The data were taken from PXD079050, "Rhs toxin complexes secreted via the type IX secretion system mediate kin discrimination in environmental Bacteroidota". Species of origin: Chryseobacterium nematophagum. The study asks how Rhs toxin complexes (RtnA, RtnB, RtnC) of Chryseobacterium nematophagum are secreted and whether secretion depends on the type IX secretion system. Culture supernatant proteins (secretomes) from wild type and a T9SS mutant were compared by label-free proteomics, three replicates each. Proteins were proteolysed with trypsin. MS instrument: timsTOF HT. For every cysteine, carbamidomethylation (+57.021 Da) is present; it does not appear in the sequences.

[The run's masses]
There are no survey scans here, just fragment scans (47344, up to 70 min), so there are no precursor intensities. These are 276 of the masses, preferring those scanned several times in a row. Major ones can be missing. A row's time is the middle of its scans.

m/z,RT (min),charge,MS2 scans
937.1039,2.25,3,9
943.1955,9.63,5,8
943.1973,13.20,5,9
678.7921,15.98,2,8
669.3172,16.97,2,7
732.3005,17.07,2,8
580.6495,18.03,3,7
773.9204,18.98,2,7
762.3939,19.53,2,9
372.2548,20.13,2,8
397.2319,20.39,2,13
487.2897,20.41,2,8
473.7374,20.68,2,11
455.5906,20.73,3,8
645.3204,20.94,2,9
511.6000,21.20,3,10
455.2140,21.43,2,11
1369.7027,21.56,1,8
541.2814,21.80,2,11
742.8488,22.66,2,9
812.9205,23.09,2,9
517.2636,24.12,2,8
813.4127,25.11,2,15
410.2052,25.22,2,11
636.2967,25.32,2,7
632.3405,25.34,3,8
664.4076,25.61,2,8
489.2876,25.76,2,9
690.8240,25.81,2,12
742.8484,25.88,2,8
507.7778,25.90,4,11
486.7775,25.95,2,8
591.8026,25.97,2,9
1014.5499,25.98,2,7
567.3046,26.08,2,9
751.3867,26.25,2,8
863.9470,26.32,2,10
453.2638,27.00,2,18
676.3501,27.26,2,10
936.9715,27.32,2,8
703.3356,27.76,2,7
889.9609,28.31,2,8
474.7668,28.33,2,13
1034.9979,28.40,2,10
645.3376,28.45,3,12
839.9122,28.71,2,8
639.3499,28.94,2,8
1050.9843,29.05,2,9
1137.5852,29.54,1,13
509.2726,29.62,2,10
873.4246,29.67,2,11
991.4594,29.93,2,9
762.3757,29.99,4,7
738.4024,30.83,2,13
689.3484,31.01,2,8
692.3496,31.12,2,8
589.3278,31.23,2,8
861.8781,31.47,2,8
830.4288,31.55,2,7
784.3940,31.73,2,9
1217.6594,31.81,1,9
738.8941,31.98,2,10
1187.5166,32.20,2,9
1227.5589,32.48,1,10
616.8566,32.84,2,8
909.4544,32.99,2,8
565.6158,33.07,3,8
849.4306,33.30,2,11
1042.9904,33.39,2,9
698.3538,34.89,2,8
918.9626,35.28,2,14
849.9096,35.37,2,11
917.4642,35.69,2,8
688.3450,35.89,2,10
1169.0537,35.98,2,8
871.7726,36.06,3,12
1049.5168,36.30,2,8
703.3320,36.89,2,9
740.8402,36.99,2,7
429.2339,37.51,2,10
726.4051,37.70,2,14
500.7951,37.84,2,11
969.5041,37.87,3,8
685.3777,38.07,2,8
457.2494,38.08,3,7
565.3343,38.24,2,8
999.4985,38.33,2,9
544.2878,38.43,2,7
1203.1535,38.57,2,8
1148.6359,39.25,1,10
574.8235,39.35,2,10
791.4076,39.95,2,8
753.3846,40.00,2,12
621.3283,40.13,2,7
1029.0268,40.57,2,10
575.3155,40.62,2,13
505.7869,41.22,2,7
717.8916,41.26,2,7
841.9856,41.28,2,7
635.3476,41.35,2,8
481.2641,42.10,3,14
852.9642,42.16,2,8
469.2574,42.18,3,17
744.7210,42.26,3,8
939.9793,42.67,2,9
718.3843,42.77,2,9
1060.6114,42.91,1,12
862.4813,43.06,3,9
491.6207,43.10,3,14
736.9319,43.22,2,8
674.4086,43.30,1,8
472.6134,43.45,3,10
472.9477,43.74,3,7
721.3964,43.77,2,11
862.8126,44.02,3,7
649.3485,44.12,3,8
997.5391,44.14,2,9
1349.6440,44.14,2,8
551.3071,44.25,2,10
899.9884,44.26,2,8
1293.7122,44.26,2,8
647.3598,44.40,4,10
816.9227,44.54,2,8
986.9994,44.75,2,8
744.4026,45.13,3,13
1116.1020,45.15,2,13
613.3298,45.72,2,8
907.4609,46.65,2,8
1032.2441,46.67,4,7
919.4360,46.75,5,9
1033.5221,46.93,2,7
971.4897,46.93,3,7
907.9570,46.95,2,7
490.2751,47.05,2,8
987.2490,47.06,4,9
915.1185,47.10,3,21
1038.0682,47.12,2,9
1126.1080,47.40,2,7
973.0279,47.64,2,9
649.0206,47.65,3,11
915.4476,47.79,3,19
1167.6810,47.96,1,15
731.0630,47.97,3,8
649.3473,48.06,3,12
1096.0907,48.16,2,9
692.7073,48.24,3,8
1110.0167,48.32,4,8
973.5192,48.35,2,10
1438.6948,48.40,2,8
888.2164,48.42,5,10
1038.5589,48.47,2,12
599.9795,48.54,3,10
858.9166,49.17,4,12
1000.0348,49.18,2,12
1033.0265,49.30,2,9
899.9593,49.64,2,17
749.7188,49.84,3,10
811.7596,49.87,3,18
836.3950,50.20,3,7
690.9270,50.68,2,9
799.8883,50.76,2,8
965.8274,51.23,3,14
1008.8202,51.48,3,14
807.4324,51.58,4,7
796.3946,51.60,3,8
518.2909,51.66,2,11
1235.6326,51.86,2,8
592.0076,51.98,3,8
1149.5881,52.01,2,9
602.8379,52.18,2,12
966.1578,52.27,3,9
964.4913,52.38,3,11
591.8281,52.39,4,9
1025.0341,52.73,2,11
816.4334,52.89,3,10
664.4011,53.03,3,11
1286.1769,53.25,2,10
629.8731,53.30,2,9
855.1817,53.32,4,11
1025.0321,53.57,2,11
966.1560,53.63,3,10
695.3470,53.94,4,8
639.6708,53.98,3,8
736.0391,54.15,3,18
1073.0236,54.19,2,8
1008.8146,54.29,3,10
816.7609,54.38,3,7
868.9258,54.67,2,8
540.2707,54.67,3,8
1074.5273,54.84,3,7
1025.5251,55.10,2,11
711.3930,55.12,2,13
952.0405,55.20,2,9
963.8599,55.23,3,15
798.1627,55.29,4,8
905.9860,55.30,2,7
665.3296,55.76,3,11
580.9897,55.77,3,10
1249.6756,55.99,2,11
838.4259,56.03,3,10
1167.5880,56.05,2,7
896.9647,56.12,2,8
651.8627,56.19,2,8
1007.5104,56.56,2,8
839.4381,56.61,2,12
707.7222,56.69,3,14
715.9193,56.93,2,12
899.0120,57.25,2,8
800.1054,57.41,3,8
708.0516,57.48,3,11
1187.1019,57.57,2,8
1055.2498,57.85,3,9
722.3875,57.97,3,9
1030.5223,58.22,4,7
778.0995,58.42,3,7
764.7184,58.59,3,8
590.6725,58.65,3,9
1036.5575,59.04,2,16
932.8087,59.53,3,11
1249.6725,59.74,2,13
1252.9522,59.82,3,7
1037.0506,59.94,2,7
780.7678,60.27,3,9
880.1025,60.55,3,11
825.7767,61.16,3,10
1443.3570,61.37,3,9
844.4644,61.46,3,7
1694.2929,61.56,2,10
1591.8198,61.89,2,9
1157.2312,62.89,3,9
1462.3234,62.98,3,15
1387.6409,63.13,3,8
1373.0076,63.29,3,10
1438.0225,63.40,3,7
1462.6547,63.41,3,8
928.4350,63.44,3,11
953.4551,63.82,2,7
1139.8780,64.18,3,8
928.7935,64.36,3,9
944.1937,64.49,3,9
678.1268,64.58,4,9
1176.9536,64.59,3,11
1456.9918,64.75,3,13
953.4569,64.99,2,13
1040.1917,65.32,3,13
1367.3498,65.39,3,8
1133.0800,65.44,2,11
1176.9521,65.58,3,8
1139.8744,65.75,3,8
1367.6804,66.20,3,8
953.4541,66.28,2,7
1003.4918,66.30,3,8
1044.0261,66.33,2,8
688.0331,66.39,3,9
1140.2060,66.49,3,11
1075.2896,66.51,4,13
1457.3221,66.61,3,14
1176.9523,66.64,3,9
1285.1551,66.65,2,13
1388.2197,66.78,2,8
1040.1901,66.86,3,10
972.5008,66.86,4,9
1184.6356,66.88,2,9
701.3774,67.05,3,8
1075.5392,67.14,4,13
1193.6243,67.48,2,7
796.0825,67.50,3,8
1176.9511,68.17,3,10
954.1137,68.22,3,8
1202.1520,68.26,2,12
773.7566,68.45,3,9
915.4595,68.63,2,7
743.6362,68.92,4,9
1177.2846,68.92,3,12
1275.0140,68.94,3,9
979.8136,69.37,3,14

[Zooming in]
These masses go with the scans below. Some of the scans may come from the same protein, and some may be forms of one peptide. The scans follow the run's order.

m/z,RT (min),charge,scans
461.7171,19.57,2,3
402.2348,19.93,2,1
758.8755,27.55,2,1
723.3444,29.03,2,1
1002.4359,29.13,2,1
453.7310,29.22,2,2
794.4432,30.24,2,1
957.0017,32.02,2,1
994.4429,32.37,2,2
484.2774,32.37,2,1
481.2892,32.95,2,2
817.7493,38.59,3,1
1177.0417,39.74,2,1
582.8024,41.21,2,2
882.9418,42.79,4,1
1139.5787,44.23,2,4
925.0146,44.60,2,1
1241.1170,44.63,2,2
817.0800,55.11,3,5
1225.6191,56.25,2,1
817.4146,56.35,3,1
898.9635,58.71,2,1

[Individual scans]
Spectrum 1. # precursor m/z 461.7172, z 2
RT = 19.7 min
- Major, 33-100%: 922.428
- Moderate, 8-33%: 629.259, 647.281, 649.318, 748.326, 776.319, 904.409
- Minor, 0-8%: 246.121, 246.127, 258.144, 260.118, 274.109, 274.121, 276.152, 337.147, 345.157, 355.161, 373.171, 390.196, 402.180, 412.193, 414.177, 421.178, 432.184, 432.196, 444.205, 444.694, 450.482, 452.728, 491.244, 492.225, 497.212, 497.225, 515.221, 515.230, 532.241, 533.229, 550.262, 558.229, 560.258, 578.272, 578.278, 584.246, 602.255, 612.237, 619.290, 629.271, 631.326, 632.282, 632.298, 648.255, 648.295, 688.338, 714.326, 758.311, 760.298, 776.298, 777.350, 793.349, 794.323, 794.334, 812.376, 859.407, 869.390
Peaks accounted for: no ion series assigned
ID: not identified

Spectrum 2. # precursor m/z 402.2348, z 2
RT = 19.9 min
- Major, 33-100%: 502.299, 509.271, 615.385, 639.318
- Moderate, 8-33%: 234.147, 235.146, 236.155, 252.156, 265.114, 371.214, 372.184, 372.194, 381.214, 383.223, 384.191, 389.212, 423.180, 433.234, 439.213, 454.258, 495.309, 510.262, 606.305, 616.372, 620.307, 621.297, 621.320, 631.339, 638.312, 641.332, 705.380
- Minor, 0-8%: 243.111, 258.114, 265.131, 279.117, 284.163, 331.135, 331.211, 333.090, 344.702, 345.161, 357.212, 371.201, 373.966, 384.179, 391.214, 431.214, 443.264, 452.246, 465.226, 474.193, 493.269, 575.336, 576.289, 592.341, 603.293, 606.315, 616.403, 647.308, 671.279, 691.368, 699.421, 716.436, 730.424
Peaks accounted for: 389.21 y3 | 502.30 y4 | 615.39 y5 | 716.44 y6 | 371.20 y3-H2O | 372.18 y3-NH3 | 284.16 b3-H2O
ID: STILQNK
P(correct): 99%
From: Gliding motility-associated C-terminal domain-containing protein (D1632_03315, A0A3M7LE62)

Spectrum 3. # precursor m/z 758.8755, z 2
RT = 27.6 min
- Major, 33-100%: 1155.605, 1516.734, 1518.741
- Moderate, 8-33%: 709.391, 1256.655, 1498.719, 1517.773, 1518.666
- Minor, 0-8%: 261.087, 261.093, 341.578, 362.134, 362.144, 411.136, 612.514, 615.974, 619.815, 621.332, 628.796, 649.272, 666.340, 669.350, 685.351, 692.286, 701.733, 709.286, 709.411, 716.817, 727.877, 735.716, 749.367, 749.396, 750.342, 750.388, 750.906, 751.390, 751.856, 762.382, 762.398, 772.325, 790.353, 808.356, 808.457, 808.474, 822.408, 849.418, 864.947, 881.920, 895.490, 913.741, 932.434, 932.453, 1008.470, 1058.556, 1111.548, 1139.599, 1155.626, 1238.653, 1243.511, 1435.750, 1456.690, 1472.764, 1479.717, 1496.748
Peaks accounted for: 709.39 y6 | 808.46 y7 | 895.49 y8 | 1058.56 y9 | 1155.61 y10 | 1256.66 y11 | 261.09 b2 | 362.13 b3 | 709.29 b6 | 808.36 b7 | 1238.65 y11-H2O | 790.35 b7-H2O | 1516.73 p
ID: METPYSVPSSYKK
P(correct): 99%
From: DUF4292 domain-containing protein (D1632_04435, A0A3M7LCF6)

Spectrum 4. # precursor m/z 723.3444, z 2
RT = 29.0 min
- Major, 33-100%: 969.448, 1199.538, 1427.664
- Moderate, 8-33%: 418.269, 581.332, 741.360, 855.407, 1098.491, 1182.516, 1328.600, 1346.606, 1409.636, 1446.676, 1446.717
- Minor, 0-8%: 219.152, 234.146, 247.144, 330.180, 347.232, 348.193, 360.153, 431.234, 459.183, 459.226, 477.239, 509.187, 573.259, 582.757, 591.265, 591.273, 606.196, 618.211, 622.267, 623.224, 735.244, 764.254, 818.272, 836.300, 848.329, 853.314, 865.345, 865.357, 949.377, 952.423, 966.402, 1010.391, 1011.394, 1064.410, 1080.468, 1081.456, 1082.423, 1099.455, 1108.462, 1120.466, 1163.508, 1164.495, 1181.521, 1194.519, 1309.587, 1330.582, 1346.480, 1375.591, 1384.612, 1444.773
Peaks accounted for: 234.15 y2 | 347.23 y3 | 418.27 y4 | 581.33 y5 | 741.36 y6 | 855.41 y7 | 969.45 y8 | 1098.49 y9 | 1199.54 y10 | 1346.61 y11 | 247.14 b2 | 348.19 b3 | 477.24 b4 | 591.27 b5 | 865.36 b7 | 1099.46 b9 | 952.42 y8-NH3 | 1080.47 y9-H2O | 1181.52 y10-H2O | 1182.52 y10-NH3 | 591.27 y10-H2O++ | 1328.60 y11-H2O | 330.18 b3-H2O | 459.23 b4-H2O | 848.33 b7-NH3 | 1011.39 b8-NH3 | 1081.46 b9-H2O | 1082.42 b9-NH3 | 1194.52 b10-H2O | 219.15 a2 | 459.18 internal TENN | 509.19 internal NCYA
ID: VFTENNCYAISK
P(correct): 99%
From: Gliding motility-associated C-terminal domain-containing protein (D1632_03315, A0A3M7LE62)

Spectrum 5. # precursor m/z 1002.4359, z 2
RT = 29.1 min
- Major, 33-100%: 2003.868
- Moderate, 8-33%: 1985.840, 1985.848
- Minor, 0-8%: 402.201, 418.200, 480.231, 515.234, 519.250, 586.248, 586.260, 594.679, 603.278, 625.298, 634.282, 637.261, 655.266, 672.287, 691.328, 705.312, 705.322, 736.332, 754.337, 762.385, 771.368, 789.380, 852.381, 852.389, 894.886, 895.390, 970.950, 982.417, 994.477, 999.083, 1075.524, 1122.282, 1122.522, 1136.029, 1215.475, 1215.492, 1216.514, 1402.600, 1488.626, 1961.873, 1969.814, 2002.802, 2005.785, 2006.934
Peaks accounted for: 418.20 y3 | 519.25 y4 | 634.28 y5 | 705.31 y6 | 852.38 y7 | 1215.49 y10 | 1488.63 y13 | 894.89 y16++ | 402.20 b4 | 603.28 b6 | 789.38 b8 | 586.25 b6-NH3 | 672.29 b7-H2O | 771.37 b8-H2O | 2003.87 p | 895.39 y16++ isotope
ID: QSVSNSSVSM(ox)EFADTENR
P(correct): 90%
From: Uncharacterized protein (D1632_15935, A0A3M7L8H2)

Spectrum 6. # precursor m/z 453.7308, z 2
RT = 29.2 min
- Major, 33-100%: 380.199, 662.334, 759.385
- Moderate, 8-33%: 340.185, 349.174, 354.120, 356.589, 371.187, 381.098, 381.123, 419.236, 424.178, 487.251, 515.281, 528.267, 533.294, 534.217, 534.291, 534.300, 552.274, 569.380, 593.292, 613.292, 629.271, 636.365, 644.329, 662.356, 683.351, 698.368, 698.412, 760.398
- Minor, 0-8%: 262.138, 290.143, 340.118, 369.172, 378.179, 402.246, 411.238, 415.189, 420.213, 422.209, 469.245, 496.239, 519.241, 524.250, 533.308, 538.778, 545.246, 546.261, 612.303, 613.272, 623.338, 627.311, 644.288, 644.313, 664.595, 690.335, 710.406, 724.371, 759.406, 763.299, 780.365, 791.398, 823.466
Peaks accounted for: 262.14 y2 | 349.17 y3 | 420.21 y4 | 533.29 y5 | 662.33 y6 | 759.39 y7 | 380.20 y7++ | 487.25 b4 | 515.28 y5-H2O | 644.33 y6-H2O | 371.19 y7-H2O++ | 469.25 b4-H2O | 627.31 b6-H2O | 340.19 internal PEL
ID: FPELASDK
P(correct): 99%
From: Class A beta-lactamase-related serine hydrolase (D1632_04135, A0A3M7LGF2)

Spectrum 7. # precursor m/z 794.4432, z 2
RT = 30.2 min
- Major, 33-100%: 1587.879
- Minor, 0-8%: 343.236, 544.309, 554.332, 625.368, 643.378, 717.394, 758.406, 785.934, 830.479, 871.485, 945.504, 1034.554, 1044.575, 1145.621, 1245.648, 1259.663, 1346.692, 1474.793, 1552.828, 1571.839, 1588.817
Peaks accounted for: 343.24 y3 | 554.33 y5 | 717.39 y6 | 830.48 y7 | 945.50 y8 | 1044.58 y9 | 1145.62 y10 | 1259.66 y11 | 1346.69 y12 | 1474.79 y13 | 544.31 b5 | 643.38 b6 | 758.41 b7 | 871.49 b8 | 1034.55 b9 | 1245.65 b11 | 625.37 b6-H2O | 785.93 p-NH3++ | 1587.88 p
ID: LKSNTVDIYPNPVK
P(correct): 99%
From: T9SS C-terminal target domain-containing protein (D1632_13705, A0A3M7L7R4)

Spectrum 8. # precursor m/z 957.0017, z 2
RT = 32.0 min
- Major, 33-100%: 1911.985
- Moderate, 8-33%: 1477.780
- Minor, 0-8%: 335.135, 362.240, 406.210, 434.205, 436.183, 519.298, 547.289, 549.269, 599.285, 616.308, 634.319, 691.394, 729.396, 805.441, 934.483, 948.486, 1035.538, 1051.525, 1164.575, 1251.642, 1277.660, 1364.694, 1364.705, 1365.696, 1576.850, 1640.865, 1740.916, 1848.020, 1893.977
Peaks accounted for: 1051.53 y9 | 1251.64 y11 | 1364.71 y12 | 1640.87 y14 | 436.18 b4 | 549.27 b5 | 1477.78 b13 | 948.49 p-NH3++
ID: TGNYIISIETEKQTTSK
P(correct): 90%
From: T9SS C-terminal target domain-containing protein (D1632_13705, A0A3M7L7R4)

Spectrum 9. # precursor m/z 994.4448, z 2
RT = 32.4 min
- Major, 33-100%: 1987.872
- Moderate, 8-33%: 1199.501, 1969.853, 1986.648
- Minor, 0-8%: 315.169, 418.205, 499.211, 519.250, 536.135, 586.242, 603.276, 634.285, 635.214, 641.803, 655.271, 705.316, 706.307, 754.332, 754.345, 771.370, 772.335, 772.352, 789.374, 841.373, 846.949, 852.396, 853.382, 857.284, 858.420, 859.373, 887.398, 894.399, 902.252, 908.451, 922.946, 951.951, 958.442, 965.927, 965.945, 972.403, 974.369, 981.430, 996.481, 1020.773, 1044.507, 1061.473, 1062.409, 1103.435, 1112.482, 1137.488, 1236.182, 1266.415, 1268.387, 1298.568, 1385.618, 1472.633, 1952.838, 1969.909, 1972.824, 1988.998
Against scan 5, the neutral mass is about 15.98 Da lighter. The peaks in common include scan 5's b6, b8, y3, y4, y5, y6 and y7. Moved by the same mass: that scan's y10 to 1199.50, y13 to 1472.63.
Peaks accounted for: 418.21 y3 | 519.25 y4 | 634.29 y5 | 705.32 y6 | 852.40 y7 | 981.43 y8 | 1112.48 y9 | 1199.50 y10 | 1298.57 y11 | 1385.62 y12 | 1472.63 y13 | 315.17 b3 | 603.28 b6 | 789.37 b8 | 499.21 b5-NH3 | 586.24 b6-NH3 | 771.37 b8-H2O | 772.35 b8-NH3 | 859.37 b9-NH3 | 1987.87 p
ID: QSVSNSSVSMEFADTENR
P(correct): 99%
From: Uncharacterized protein (D1632_15935, A0A3M7L8H2)

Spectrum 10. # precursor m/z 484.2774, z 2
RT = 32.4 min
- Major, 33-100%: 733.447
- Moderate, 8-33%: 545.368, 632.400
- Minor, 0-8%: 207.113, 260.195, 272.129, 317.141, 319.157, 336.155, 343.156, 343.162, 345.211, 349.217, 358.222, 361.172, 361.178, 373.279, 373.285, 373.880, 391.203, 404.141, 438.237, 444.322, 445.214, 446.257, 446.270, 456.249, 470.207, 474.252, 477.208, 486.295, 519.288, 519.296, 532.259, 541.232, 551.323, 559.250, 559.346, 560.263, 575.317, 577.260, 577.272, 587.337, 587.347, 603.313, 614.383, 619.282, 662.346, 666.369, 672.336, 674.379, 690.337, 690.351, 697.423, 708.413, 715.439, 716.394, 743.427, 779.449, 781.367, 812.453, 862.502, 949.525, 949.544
Peaks accounted for: 260.20 y2 | 373.28 y3 | 444.32 y4 | 545.37 y5 | 632.40 y6 | 733.45 y7 | 336.16 b3 | 614.38 y6-H2O | 715.44 y7-H2O | 358.22 y7-H2O++ | 862.50 y8-H2O | 577.26 b6-H2O | 690.35 b7-H2O | 207.11 a2 | 361.17 internal TSTA
ID: SFTSTAILK
P(correct): 99%
From: Class A beta-lactamase-related serine hydrolase (D1632_04135, A0A3M7LGF2)

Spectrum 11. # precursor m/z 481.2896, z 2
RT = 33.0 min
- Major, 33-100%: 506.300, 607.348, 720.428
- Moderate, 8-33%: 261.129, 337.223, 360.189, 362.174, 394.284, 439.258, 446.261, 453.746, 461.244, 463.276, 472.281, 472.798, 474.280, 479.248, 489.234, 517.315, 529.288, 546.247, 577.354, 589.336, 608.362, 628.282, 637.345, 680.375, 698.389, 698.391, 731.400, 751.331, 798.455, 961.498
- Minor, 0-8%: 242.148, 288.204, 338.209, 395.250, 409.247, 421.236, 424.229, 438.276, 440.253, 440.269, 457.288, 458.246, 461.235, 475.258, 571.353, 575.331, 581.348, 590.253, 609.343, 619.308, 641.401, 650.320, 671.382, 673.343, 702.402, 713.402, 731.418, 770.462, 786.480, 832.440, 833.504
Peaks accounted for: 409.25 y3 | 506.30 y4 | 607.35 y5 | 720.43 y6 | 833.50 y7 | 242.15 b2 | 589.34 y5-H2O | 337.22 b3-H2O | 338.21 b3-NH3 | 438.28 b4-H2O | 439.26 b4-NH3 | 698.39 b6-H2O | 798.46 b7-NH3 | 472.28 p-H2O++ | 362.17 internal TPY | 475.26 internal LTPY
ID: QLLTPYVK
P(correct): 99%
From: Class A beta-lactamase-related serine hydrolase (D1632_04135, A0A3M7LGF2)

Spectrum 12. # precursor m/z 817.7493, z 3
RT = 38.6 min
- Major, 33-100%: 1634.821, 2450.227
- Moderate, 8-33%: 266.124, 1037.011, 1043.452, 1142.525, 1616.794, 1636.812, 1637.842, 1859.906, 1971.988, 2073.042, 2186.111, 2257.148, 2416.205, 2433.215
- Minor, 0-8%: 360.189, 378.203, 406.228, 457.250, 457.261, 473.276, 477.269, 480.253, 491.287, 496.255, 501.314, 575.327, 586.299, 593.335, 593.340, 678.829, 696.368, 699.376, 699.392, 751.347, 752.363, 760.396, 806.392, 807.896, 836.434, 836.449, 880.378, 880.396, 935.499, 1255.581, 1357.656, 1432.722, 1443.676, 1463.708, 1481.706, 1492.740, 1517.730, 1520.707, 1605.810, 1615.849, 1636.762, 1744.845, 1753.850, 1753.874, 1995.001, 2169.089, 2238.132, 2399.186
Peaks accounted for: 457.25 y4 | 586.30 y5 | 699.38 y6 | 836.43 y7 | 935.50 y8 | 678.83 y11++ | 1443.68 y12 | 1744.85 y15 | 1971.99 y17 | 2073.04 y18 | 1037.01 y18++ | 2186.11 y19 | 2257.15 y20 | 266.12 b3 | 480.25 b5 | 593.34 b6 | 1995.00 b18 | 2169.09 y19-NH3 | 575.33 b6-H2O | 496.26 b10-NH3++
ID: GHAITINSTLSYEEVHLEGPQR
P(correct): 99%
From: 5'-nucleotidase SurE (surE, A0A3M7LDH8)
Further peaks fit a co-eluting peptide: LYTLVYESEESATK/2 at m/z 816.90, with 378.20 b3 | 406.23 y4 | 491.29 b4 | 751.35 y7 | 1043.45 y9 | 1142.53 y10

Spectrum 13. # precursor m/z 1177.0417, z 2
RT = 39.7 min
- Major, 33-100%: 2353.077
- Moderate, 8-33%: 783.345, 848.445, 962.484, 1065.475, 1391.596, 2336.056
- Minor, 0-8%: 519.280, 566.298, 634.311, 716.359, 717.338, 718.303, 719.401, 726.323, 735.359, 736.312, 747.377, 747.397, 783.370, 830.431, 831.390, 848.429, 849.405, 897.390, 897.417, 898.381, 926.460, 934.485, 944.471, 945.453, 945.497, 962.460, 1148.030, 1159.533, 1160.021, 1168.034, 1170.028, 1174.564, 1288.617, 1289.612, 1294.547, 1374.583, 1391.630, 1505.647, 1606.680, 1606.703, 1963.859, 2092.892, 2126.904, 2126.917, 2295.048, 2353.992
Peaks accounted for: 566.30 y5 | 726.32 y6 | 783.35 y7 | 897.39 y8 | 1065.48 y10 | 1294.55 y12 | 1391.60 y13 | 1505.65 y14 | 1606.68 y15 | 1963.86 y18 | 2126.90 y19 | 519.28 b4 | 634.31 b5 | 747.40 b6 | 848.45 b7 | 962.48 b8 | 1174.56 b10 | 1288.62 b11 | 1374.58 y13-NH3 | 830.43 b7-H2O | 944.47 b8-H2O | 945.45 b8-NH3 | 719.40 a6 | 934.49 a8 | 1168.03 p-H2O++ | 2353.08 p | 1289.61 b11 isotope
ID: IIYEDLTNPDNPANGCFQSGK
P(correct): 99%
From: Gliding motility-associated C-terminal domain-containing protein (D1632_03315, A0A3M7LE62)

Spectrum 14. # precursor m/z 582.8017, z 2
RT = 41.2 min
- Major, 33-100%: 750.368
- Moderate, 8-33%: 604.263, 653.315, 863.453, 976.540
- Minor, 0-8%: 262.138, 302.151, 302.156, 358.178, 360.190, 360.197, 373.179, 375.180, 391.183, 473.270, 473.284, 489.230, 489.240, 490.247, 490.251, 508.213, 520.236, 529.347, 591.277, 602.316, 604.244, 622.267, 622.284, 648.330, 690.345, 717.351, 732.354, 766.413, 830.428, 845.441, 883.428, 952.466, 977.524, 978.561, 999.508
Peaks accounted for: 262.14 y2 | 391.18 y3 | 490.25 y4 | 653.32 y5 | 750.37 y6 | 863.45 y7 | 976.54 y8 | 302.15 b3 | 732.35 y6-H2O | 845.44 y7-H2O | 360.19 internal PYV | 604.26 internal PYVED
ID: GMILPYVEDK
P(correct): 99%
From: Uncharacterized protein (D1632_15935, A0A3M7L8H2)

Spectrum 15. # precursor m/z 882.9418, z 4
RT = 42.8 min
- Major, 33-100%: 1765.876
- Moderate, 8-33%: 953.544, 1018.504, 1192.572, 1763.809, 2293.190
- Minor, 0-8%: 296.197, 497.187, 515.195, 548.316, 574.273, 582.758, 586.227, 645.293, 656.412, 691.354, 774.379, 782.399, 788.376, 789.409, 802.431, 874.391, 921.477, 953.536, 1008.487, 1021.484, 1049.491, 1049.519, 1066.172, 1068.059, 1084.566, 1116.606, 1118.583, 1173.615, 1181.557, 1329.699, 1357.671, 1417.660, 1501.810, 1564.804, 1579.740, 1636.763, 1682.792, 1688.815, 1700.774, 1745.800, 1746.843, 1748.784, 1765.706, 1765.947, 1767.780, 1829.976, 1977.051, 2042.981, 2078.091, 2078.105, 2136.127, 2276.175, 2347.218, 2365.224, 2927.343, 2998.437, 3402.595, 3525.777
Peaks accounted for: 656.41 y6 | 953.54 y9 | 1116.61 y10 | 1501.81 y14 | 1829.98 y17 | 1977.05 y18 | 2078.09 y19 | 1068.06 y20++ | 1118.58 y21++ | 2293.19 y22 | 548.32 b5 | 2276.18 y22-NH3 | 2347.22 y23-NH3 | 1173.62 y23-H2O++ | 296.20 b3-H2O | 1682.79 b32-NH3++
ID: VTLYACNNNNAGTGTFNLTTANVYPAEPNAVKK isolated at M+1
P(correct): 85%
Alternative assignments: something unlisted (15%)
From: Gliding motility-associated C-terminal domain-containing protein (D1632_03315, A0A3M7LE62)

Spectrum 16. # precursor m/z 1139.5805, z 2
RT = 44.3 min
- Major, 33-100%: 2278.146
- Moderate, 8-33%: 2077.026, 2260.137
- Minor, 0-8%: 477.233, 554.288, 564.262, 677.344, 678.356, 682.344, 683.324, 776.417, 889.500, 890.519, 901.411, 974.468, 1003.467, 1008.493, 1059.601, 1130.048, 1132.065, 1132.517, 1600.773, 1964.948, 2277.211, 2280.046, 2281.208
Peaks accounted for: 477.23 y4 | 564.26 y5 | 677.34 y6 | 776.42 y7 | 889.50 y8 | 1059.60 y10 | 2077.03 y21 | 1003.47 b11 | 554.29 b6-H2O | 682.34 b8-H2O | 683.32 b8-NH3
ID: TVIGSNGASDTTNGILVLSDTNK isolated at M+1
P(correct): 90%
From: Uncharacterized protein (D1632_15935, A0A3M7L8H2)

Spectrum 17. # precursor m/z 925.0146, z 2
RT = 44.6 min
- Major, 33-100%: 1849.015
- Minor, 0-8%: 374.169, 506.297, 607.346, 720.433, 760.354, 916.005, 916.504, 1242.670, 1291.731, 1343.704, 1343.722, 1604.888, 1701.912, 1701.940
Relative to scan 11, this peptide measures about 887.45 Da heavier. Recurring here: scan 11's y4, y5 and y6.
Peaks accounted for: 506.30 y4 | 607.35 y5 | 720.43 y6 | 1291.73 y11 | 1604.89 y14 | 1701.94 y15 | 374.17 b3 | 760.35 b7 | 1242.67 b11 | 1343.72 b12 | 916.01 p-H2O++ | 916.50 p-NH3++ | 1849.02 p
ID: FPELASDKQLLTPYVK
P(correct): 99%
From: Class A beta-lactamase-related serine hydrolase (D1632_04135, A0A3M7LGF2)

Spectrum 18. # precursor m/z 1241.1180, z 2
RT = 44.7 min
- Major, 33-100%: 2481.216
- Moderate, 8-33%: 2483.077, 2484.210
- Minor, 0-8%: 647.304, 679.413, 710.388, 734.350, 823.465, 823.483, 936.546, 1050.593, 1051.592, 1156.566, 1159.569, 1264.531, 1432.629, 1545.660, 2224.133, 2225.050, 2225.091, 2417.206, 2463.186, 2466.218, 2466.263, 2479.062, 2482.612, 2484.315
Peaks accounted for: 1545.66 y14 | 710.39 b7 | 823.47 b8 | 936.55 b9 | 1050.59 b10 | 2481.22 p | 1051.59 b10 isotope
ID: VASPQLNIINPAAGM(ox)M(ox)VYDTTSR
P(correct): 60%
Alternative assignments: something unlisted (40%)
From: Uncharacterized protein (D1632_15935, A0A3M7L8H2), if the peptide is right

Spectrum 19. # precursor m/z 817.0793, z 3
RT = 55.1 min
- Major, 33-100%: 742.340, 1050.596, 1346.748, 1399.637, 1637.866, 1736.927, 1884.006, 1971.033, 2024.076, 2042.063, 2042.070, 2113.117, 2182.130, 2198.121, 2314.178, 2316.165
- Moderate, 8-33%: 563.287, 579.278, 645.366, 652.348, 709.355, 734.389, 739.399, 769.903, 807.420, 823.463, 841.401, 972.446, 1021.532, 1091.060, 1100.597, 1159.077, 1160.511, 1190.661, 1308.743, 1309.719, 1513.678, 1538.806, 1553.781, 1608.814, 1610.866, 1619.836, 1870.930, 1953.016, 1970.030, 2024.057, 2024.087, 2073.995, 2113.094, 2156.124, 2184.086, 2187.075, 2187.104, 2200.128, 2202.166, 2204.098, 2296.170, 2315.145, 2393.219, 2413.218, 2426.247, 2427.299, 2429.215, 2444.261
Peaks accounted for: 579.28 y5 | 742.34 y6 | 841.40 y7 | 972.45 y8 | 1160.51 y10 | 1399.64 y13 | 1513.68 y14 | 823.46 b8 | 1050.60 b10 | 1346.75 b14 | 1608.81 b16 | 1870.93 b18
ID: VASPQLNIINPAAGMMVYDTTSR
P(correct): 90%
From: Uncharacterized protein (D1632_15935, A0A3M7L8H2)

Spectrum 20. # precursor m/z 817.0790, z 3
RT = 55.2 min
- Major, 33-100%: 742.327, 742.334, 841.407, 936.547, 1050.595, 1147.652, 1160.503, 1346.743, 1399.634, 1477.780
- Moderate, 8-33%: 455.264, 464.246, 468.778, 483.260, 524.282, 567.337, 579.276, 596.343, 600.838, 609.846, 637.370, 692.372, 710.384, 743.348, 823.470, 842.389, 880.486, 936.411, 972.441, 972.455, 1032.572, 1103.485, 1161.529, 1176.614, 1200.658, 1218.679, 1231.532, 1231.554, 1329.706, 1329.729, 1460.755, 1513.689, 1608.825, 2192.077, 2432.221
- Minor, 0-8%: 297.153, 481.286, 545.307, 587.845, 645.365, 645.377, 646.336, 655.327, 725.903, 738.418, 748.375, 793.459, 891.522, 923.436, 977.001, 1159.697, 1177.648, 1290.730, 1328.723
The same precursor as scan 19 and at about the same time. Recurring here: scan 19's b16, y5, y6, y7, y8, y10, y13 and y14.
Peaks accounted for: 464.25 y4 | 579.28 y5 | 742.33 y6 | 841.41 y7 | 972.44 y8 | 1103.49 y9 | 1160.50 y10 | 1231.55 y11 | 1399.63 y13 | 1513.69 y14 | 2192.08 y20 | 483.26 b5 | 596.34 b6 | 710.38 b7 | 823.47 b8 | 936.55 b9 | 1050.60 b10 | 1147.65 b11 | 1218.68 b12 | 1346.74 b14 | 1477.78 b15 | 1608.83 b16 | 692.37 b7-H2O | 1032.57 b10-H2O | 1200.66 b12-H2O | 1328.72 b14-H2O | 1329.71 b14-NH3 | 1460.76 b15-NH3 | 455.26 a5
ID: VASPQLNIINPAAGMMVYDTTSR
P(correct): 99%
From: Uncharacterized protein (D1632_15935, A0A3M7L8H2)

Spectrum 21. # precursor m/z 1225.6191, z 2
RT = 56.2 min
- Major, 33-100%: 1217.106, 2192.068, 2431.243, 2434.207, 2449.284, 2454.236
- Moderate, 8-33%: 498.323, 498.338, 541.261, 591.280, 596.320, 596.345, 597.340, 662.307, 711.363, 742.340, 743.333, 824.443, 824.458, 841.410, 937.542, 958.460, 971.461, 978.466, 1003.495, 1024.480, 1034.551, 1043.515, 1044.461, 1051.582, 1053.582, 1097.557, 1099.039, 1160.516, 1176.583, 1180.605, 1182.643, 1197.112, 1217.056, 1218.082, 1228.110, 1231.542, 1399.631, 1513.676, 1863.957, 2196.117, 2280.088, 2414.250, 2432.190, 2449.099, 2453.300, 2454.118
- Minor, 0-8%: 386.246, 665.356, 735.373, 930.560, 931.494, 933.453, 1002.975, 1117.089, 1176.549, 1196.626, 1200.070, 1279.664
Relative to scan 19, this peptide measures about 1.01 Da heavier. Shared peaks include that scan's y6, y7, y10, y13 and y14. Moved by the same mass: that scan's b8 to 824.46, b10 to 1051.58.
Peaks accounted for: 742.34 y6 | 841.41 y7 | 1160.52 y10 | 1231.54 y11 | 1399.63 y13 | 1513.68 y14 | 2280.09 y21 | 596.35 b6 | 711.36 b7 | 824.46 b8 | 937.54 b9 | 1051.58 b10 | 1034.55 b10-NH3 | 1217.11 p-NH3++
ID: VASPQLN(deam)IINPAAGMMVYDTTSR
P(correct): 85%
Alternative assignments: something unlisted (15%)
From: Uncharacterized protein (D1632_15935, A0A3M7L8H2)

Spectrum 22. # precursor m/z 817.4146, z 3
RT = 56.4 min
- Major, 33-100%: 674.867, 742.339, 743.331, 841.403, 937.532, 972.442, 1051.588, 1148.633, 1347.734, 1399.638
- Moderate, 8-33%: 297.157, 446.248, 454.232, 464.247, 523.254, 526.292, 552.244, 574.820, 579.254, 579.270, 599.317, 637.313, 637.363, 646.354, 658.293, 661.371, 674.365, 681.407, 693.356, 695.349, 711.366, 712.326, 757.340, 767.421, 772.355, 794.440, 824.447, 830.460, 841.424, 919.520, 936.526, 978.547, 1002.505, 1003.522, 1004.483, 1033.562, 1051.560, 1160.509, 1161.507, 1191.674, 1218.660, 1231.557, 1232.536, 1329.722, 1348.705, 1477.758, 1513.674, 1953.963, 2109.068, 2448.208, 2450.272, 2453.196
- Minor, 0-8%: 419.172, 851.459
Same neutral mass as scan 21, at another charge and at about the same time. Recurring here: scan 21's b9, b10, y6, y7, y10, y11, y13 and y14.
Peaks accounted for: 464.25 y4 | 579.27 y5 | 742.34 y6 | 841.40 y7 | 972.44 y8 | 552.24 y9++ | 1160.51 y10 | 1231.56 y11 | 1399.64 y13 | 1513.67 y14 | 757.34 y14++ | 711.37 b7 | 824.45 b8 | 937.53 b9 | 1051.59 b10 | 1148.63 b11 | 1347.73 b14 | 693.36 b7-H2O | 919.52 b9-H2O | 1033.56 b10-H2O | 1329.72 b14-H2O | 297.16 internal PAAG | 454.23 internal PQLN(deam)
ID: VASPQLN(deam)IINPAAGMMVYDTTSR
P(correct): 55%
Alternative assignments: VASPQ(deam)LNIINPAAGMMVYDTTSR (40%)
The site of the modification is ambiguous.
From: Uncharacterized protein (D1632_15935, A0A3M7L8H2)

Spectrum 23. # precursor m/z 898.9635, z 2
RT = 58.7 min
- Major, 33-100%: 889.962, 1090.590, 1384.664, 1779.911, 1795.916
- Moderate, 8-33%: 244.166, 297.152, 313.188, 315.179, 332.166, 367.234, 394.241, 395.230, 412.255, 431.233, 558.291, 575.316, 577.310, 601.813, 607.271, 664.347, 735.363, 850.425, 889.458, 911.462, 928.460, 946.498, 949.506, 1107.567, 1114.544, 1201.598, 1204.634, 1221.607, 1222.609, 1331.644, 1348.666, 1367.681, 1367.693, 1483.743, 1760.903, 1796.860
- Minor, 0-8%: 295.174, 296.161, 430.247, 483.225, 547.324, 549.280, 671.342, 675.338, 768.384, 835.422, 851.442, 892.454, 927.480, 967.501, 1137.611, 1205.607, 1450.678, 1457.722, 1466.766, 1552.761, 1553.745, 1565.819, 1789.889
Peaks accounted for: 244.17 y2 | 430.25 y3 | 577.31 y4 | 664.35 y5 | 850.43 y6 | 949.51 y7 | 1107.57 y9 | 1221.61 y10 | 1384.66 y11 | 1483.74 y12 | 313.19 b3 | 412.26 b4 | 575.32 b5 | 946.50 b9 | 1552.76 b13 | 295.17 b3-H2O | 296.16 b3-NH3 | 394.24 b4-H2O | 395.23 b4-NH3 | 558.29 b5-NH3 | 671.34 b6-H2O | 1201.60 b11-H2O | 1348.67 b12-H2O | 547.32 a5 | 889.46 p-H2O++ | 889.96 p-NH3++ | 1795.92 p | 315.18 internal WK | 549.28 internal SFWK | 607.27 internal WSFW | 1222.61 y10 isotope
ID: QLAVYNGTVWSFWKP isolated at M+1
P(correct): 99%
From: Uncharacterized protein (D1632_15935, A0A3M7L8H2)

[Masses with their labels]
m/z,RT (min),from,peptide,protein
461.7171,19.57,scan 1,unknown,-
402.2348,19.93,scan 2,STILQNK,Gliding motility-associated C-terminal domain-containing protein (A0A3M7LE62)
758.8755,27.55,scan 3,METPYSVPSSYKK,DUF4292 domain-containing protein (A0A3M7LCF6)
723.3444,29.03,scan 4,VFTENNCYAISK,Gliding motility-associated C-terminal domain-containing protein (A0A3M7LE62)
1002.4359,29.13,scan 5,QSVSNSSVSM(ox)EFADTENR,Uncharacterized protein (A0A3M7L8H2)
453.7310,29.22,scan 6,FPELASDK,Class A beta-lactamase-related serine hydrolase (A0A3M7LGF2)
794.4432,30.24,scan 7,LKSNTVDIYPNPVK,T9SS C-terminal target domain-containing protein (A0A3M7L7R4)
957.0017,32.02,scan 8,TGNYIISIETEKQTTSK,T9SS C-terminal target domain-containing protein (A0A3M7L7R4)
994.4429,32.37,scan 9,QSVSNSSVSMEFADTENR,Uncharacterized protein (A0A3M7L8H2)
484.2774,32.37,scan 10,SFTSTAILK,Class A beta-lactamase-related serine hydrolase (A0A3M7LGF2)
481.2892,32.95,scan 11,QLLTPYVK,Class A beta-lactamase-related serine hydrolase (A0A3M7LGF2)
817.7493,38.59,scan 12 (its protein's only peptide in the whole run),GHAITINSTLSYEEVHLEGPQR,surE (rests on one peptide)
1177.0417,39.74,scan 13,IIYEDLTNPDNPANGCFQSGK,Gliding motility-associated C-terminal domain-containing protein (A0A3M7LE62)
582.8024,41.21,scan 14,GMILPYVEDK,Uncharacterized protein (A0A3M7L8H2)
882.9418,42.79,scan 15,VTLYACNNNNAGTGTFNLTTANVYPAEPNAVKK isolated at M+1,Gliding motility-associated C-terminal domain-containing protein (A0A3M7LE62)
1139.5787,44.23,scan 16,TVIGSNGASDTTNGILVLSDTNK isolated at M+1,Uncharacterized protein (A0A3M7L8H2)
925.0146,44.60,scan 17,FPELASDKQLLTPYVK,Class A beta-lactamase-related serine hydrolase (A0A3M7LGF2)
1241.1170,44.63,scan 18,VASPQLNIINPAAGM(ox)M(ox)VYDTTSR (uncertain),"Uncharacterized protein (A0A3M7L8H2), if the peptide is right"
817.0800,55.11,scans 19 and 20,VASPQLNIINPAAGMMVYDTTSR,Uncharacterized protein (A0A3M7L8H2)
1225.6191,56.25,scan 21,VASPQLN(deam)IINPAAGMMVYDTTSR,Uncharacterized protein (A0A3M7L8H2)
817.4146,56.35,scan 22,VASPQLN(deam)IINPAAGMMVYDTTSR (site uncertain),Uncharacterized protein (A0A3M7L8H2)
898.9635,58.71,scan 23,QLAVYNGTVWSFWKP isolated at M+1,Uncharacterized protein (A0A3M7L8H2)

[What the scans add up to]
- Scans 2, 4, 13 and 15: 4 peptides of Gliding motility-associated C-terminal domain-containing protein (D1632_03315, A0A3M7LE62). These scans cover residues 254-274, 287-319, 441-452 and 463-469 of its 688 residues.
- Scans 5, 9, 14, 16, 19, 20, 21, 22 and 23: 5 peptides of Uncharacterized protein (D1632_15935, A0A3M7L8H2). These scans cover residues 27-54, 107-129 and 136-173 of its 173 residues. Scan 18 may belong here too.
- Scans 6, 10, 11 and 17: 4 peptides of Class A beta-lactamase-related serine hydrolase (D1632_04135, A0A3M7LGF2). These scans cover residues 90-98 and 251-266 of its 407 residues.
- Scans 7 and 8: 2 peptides of T9SS C-terminal target domain-containing protein (D1632_13705, A0A3M7L7R4). These scans cover residues 187-200 and 243-259 of its 264 residues.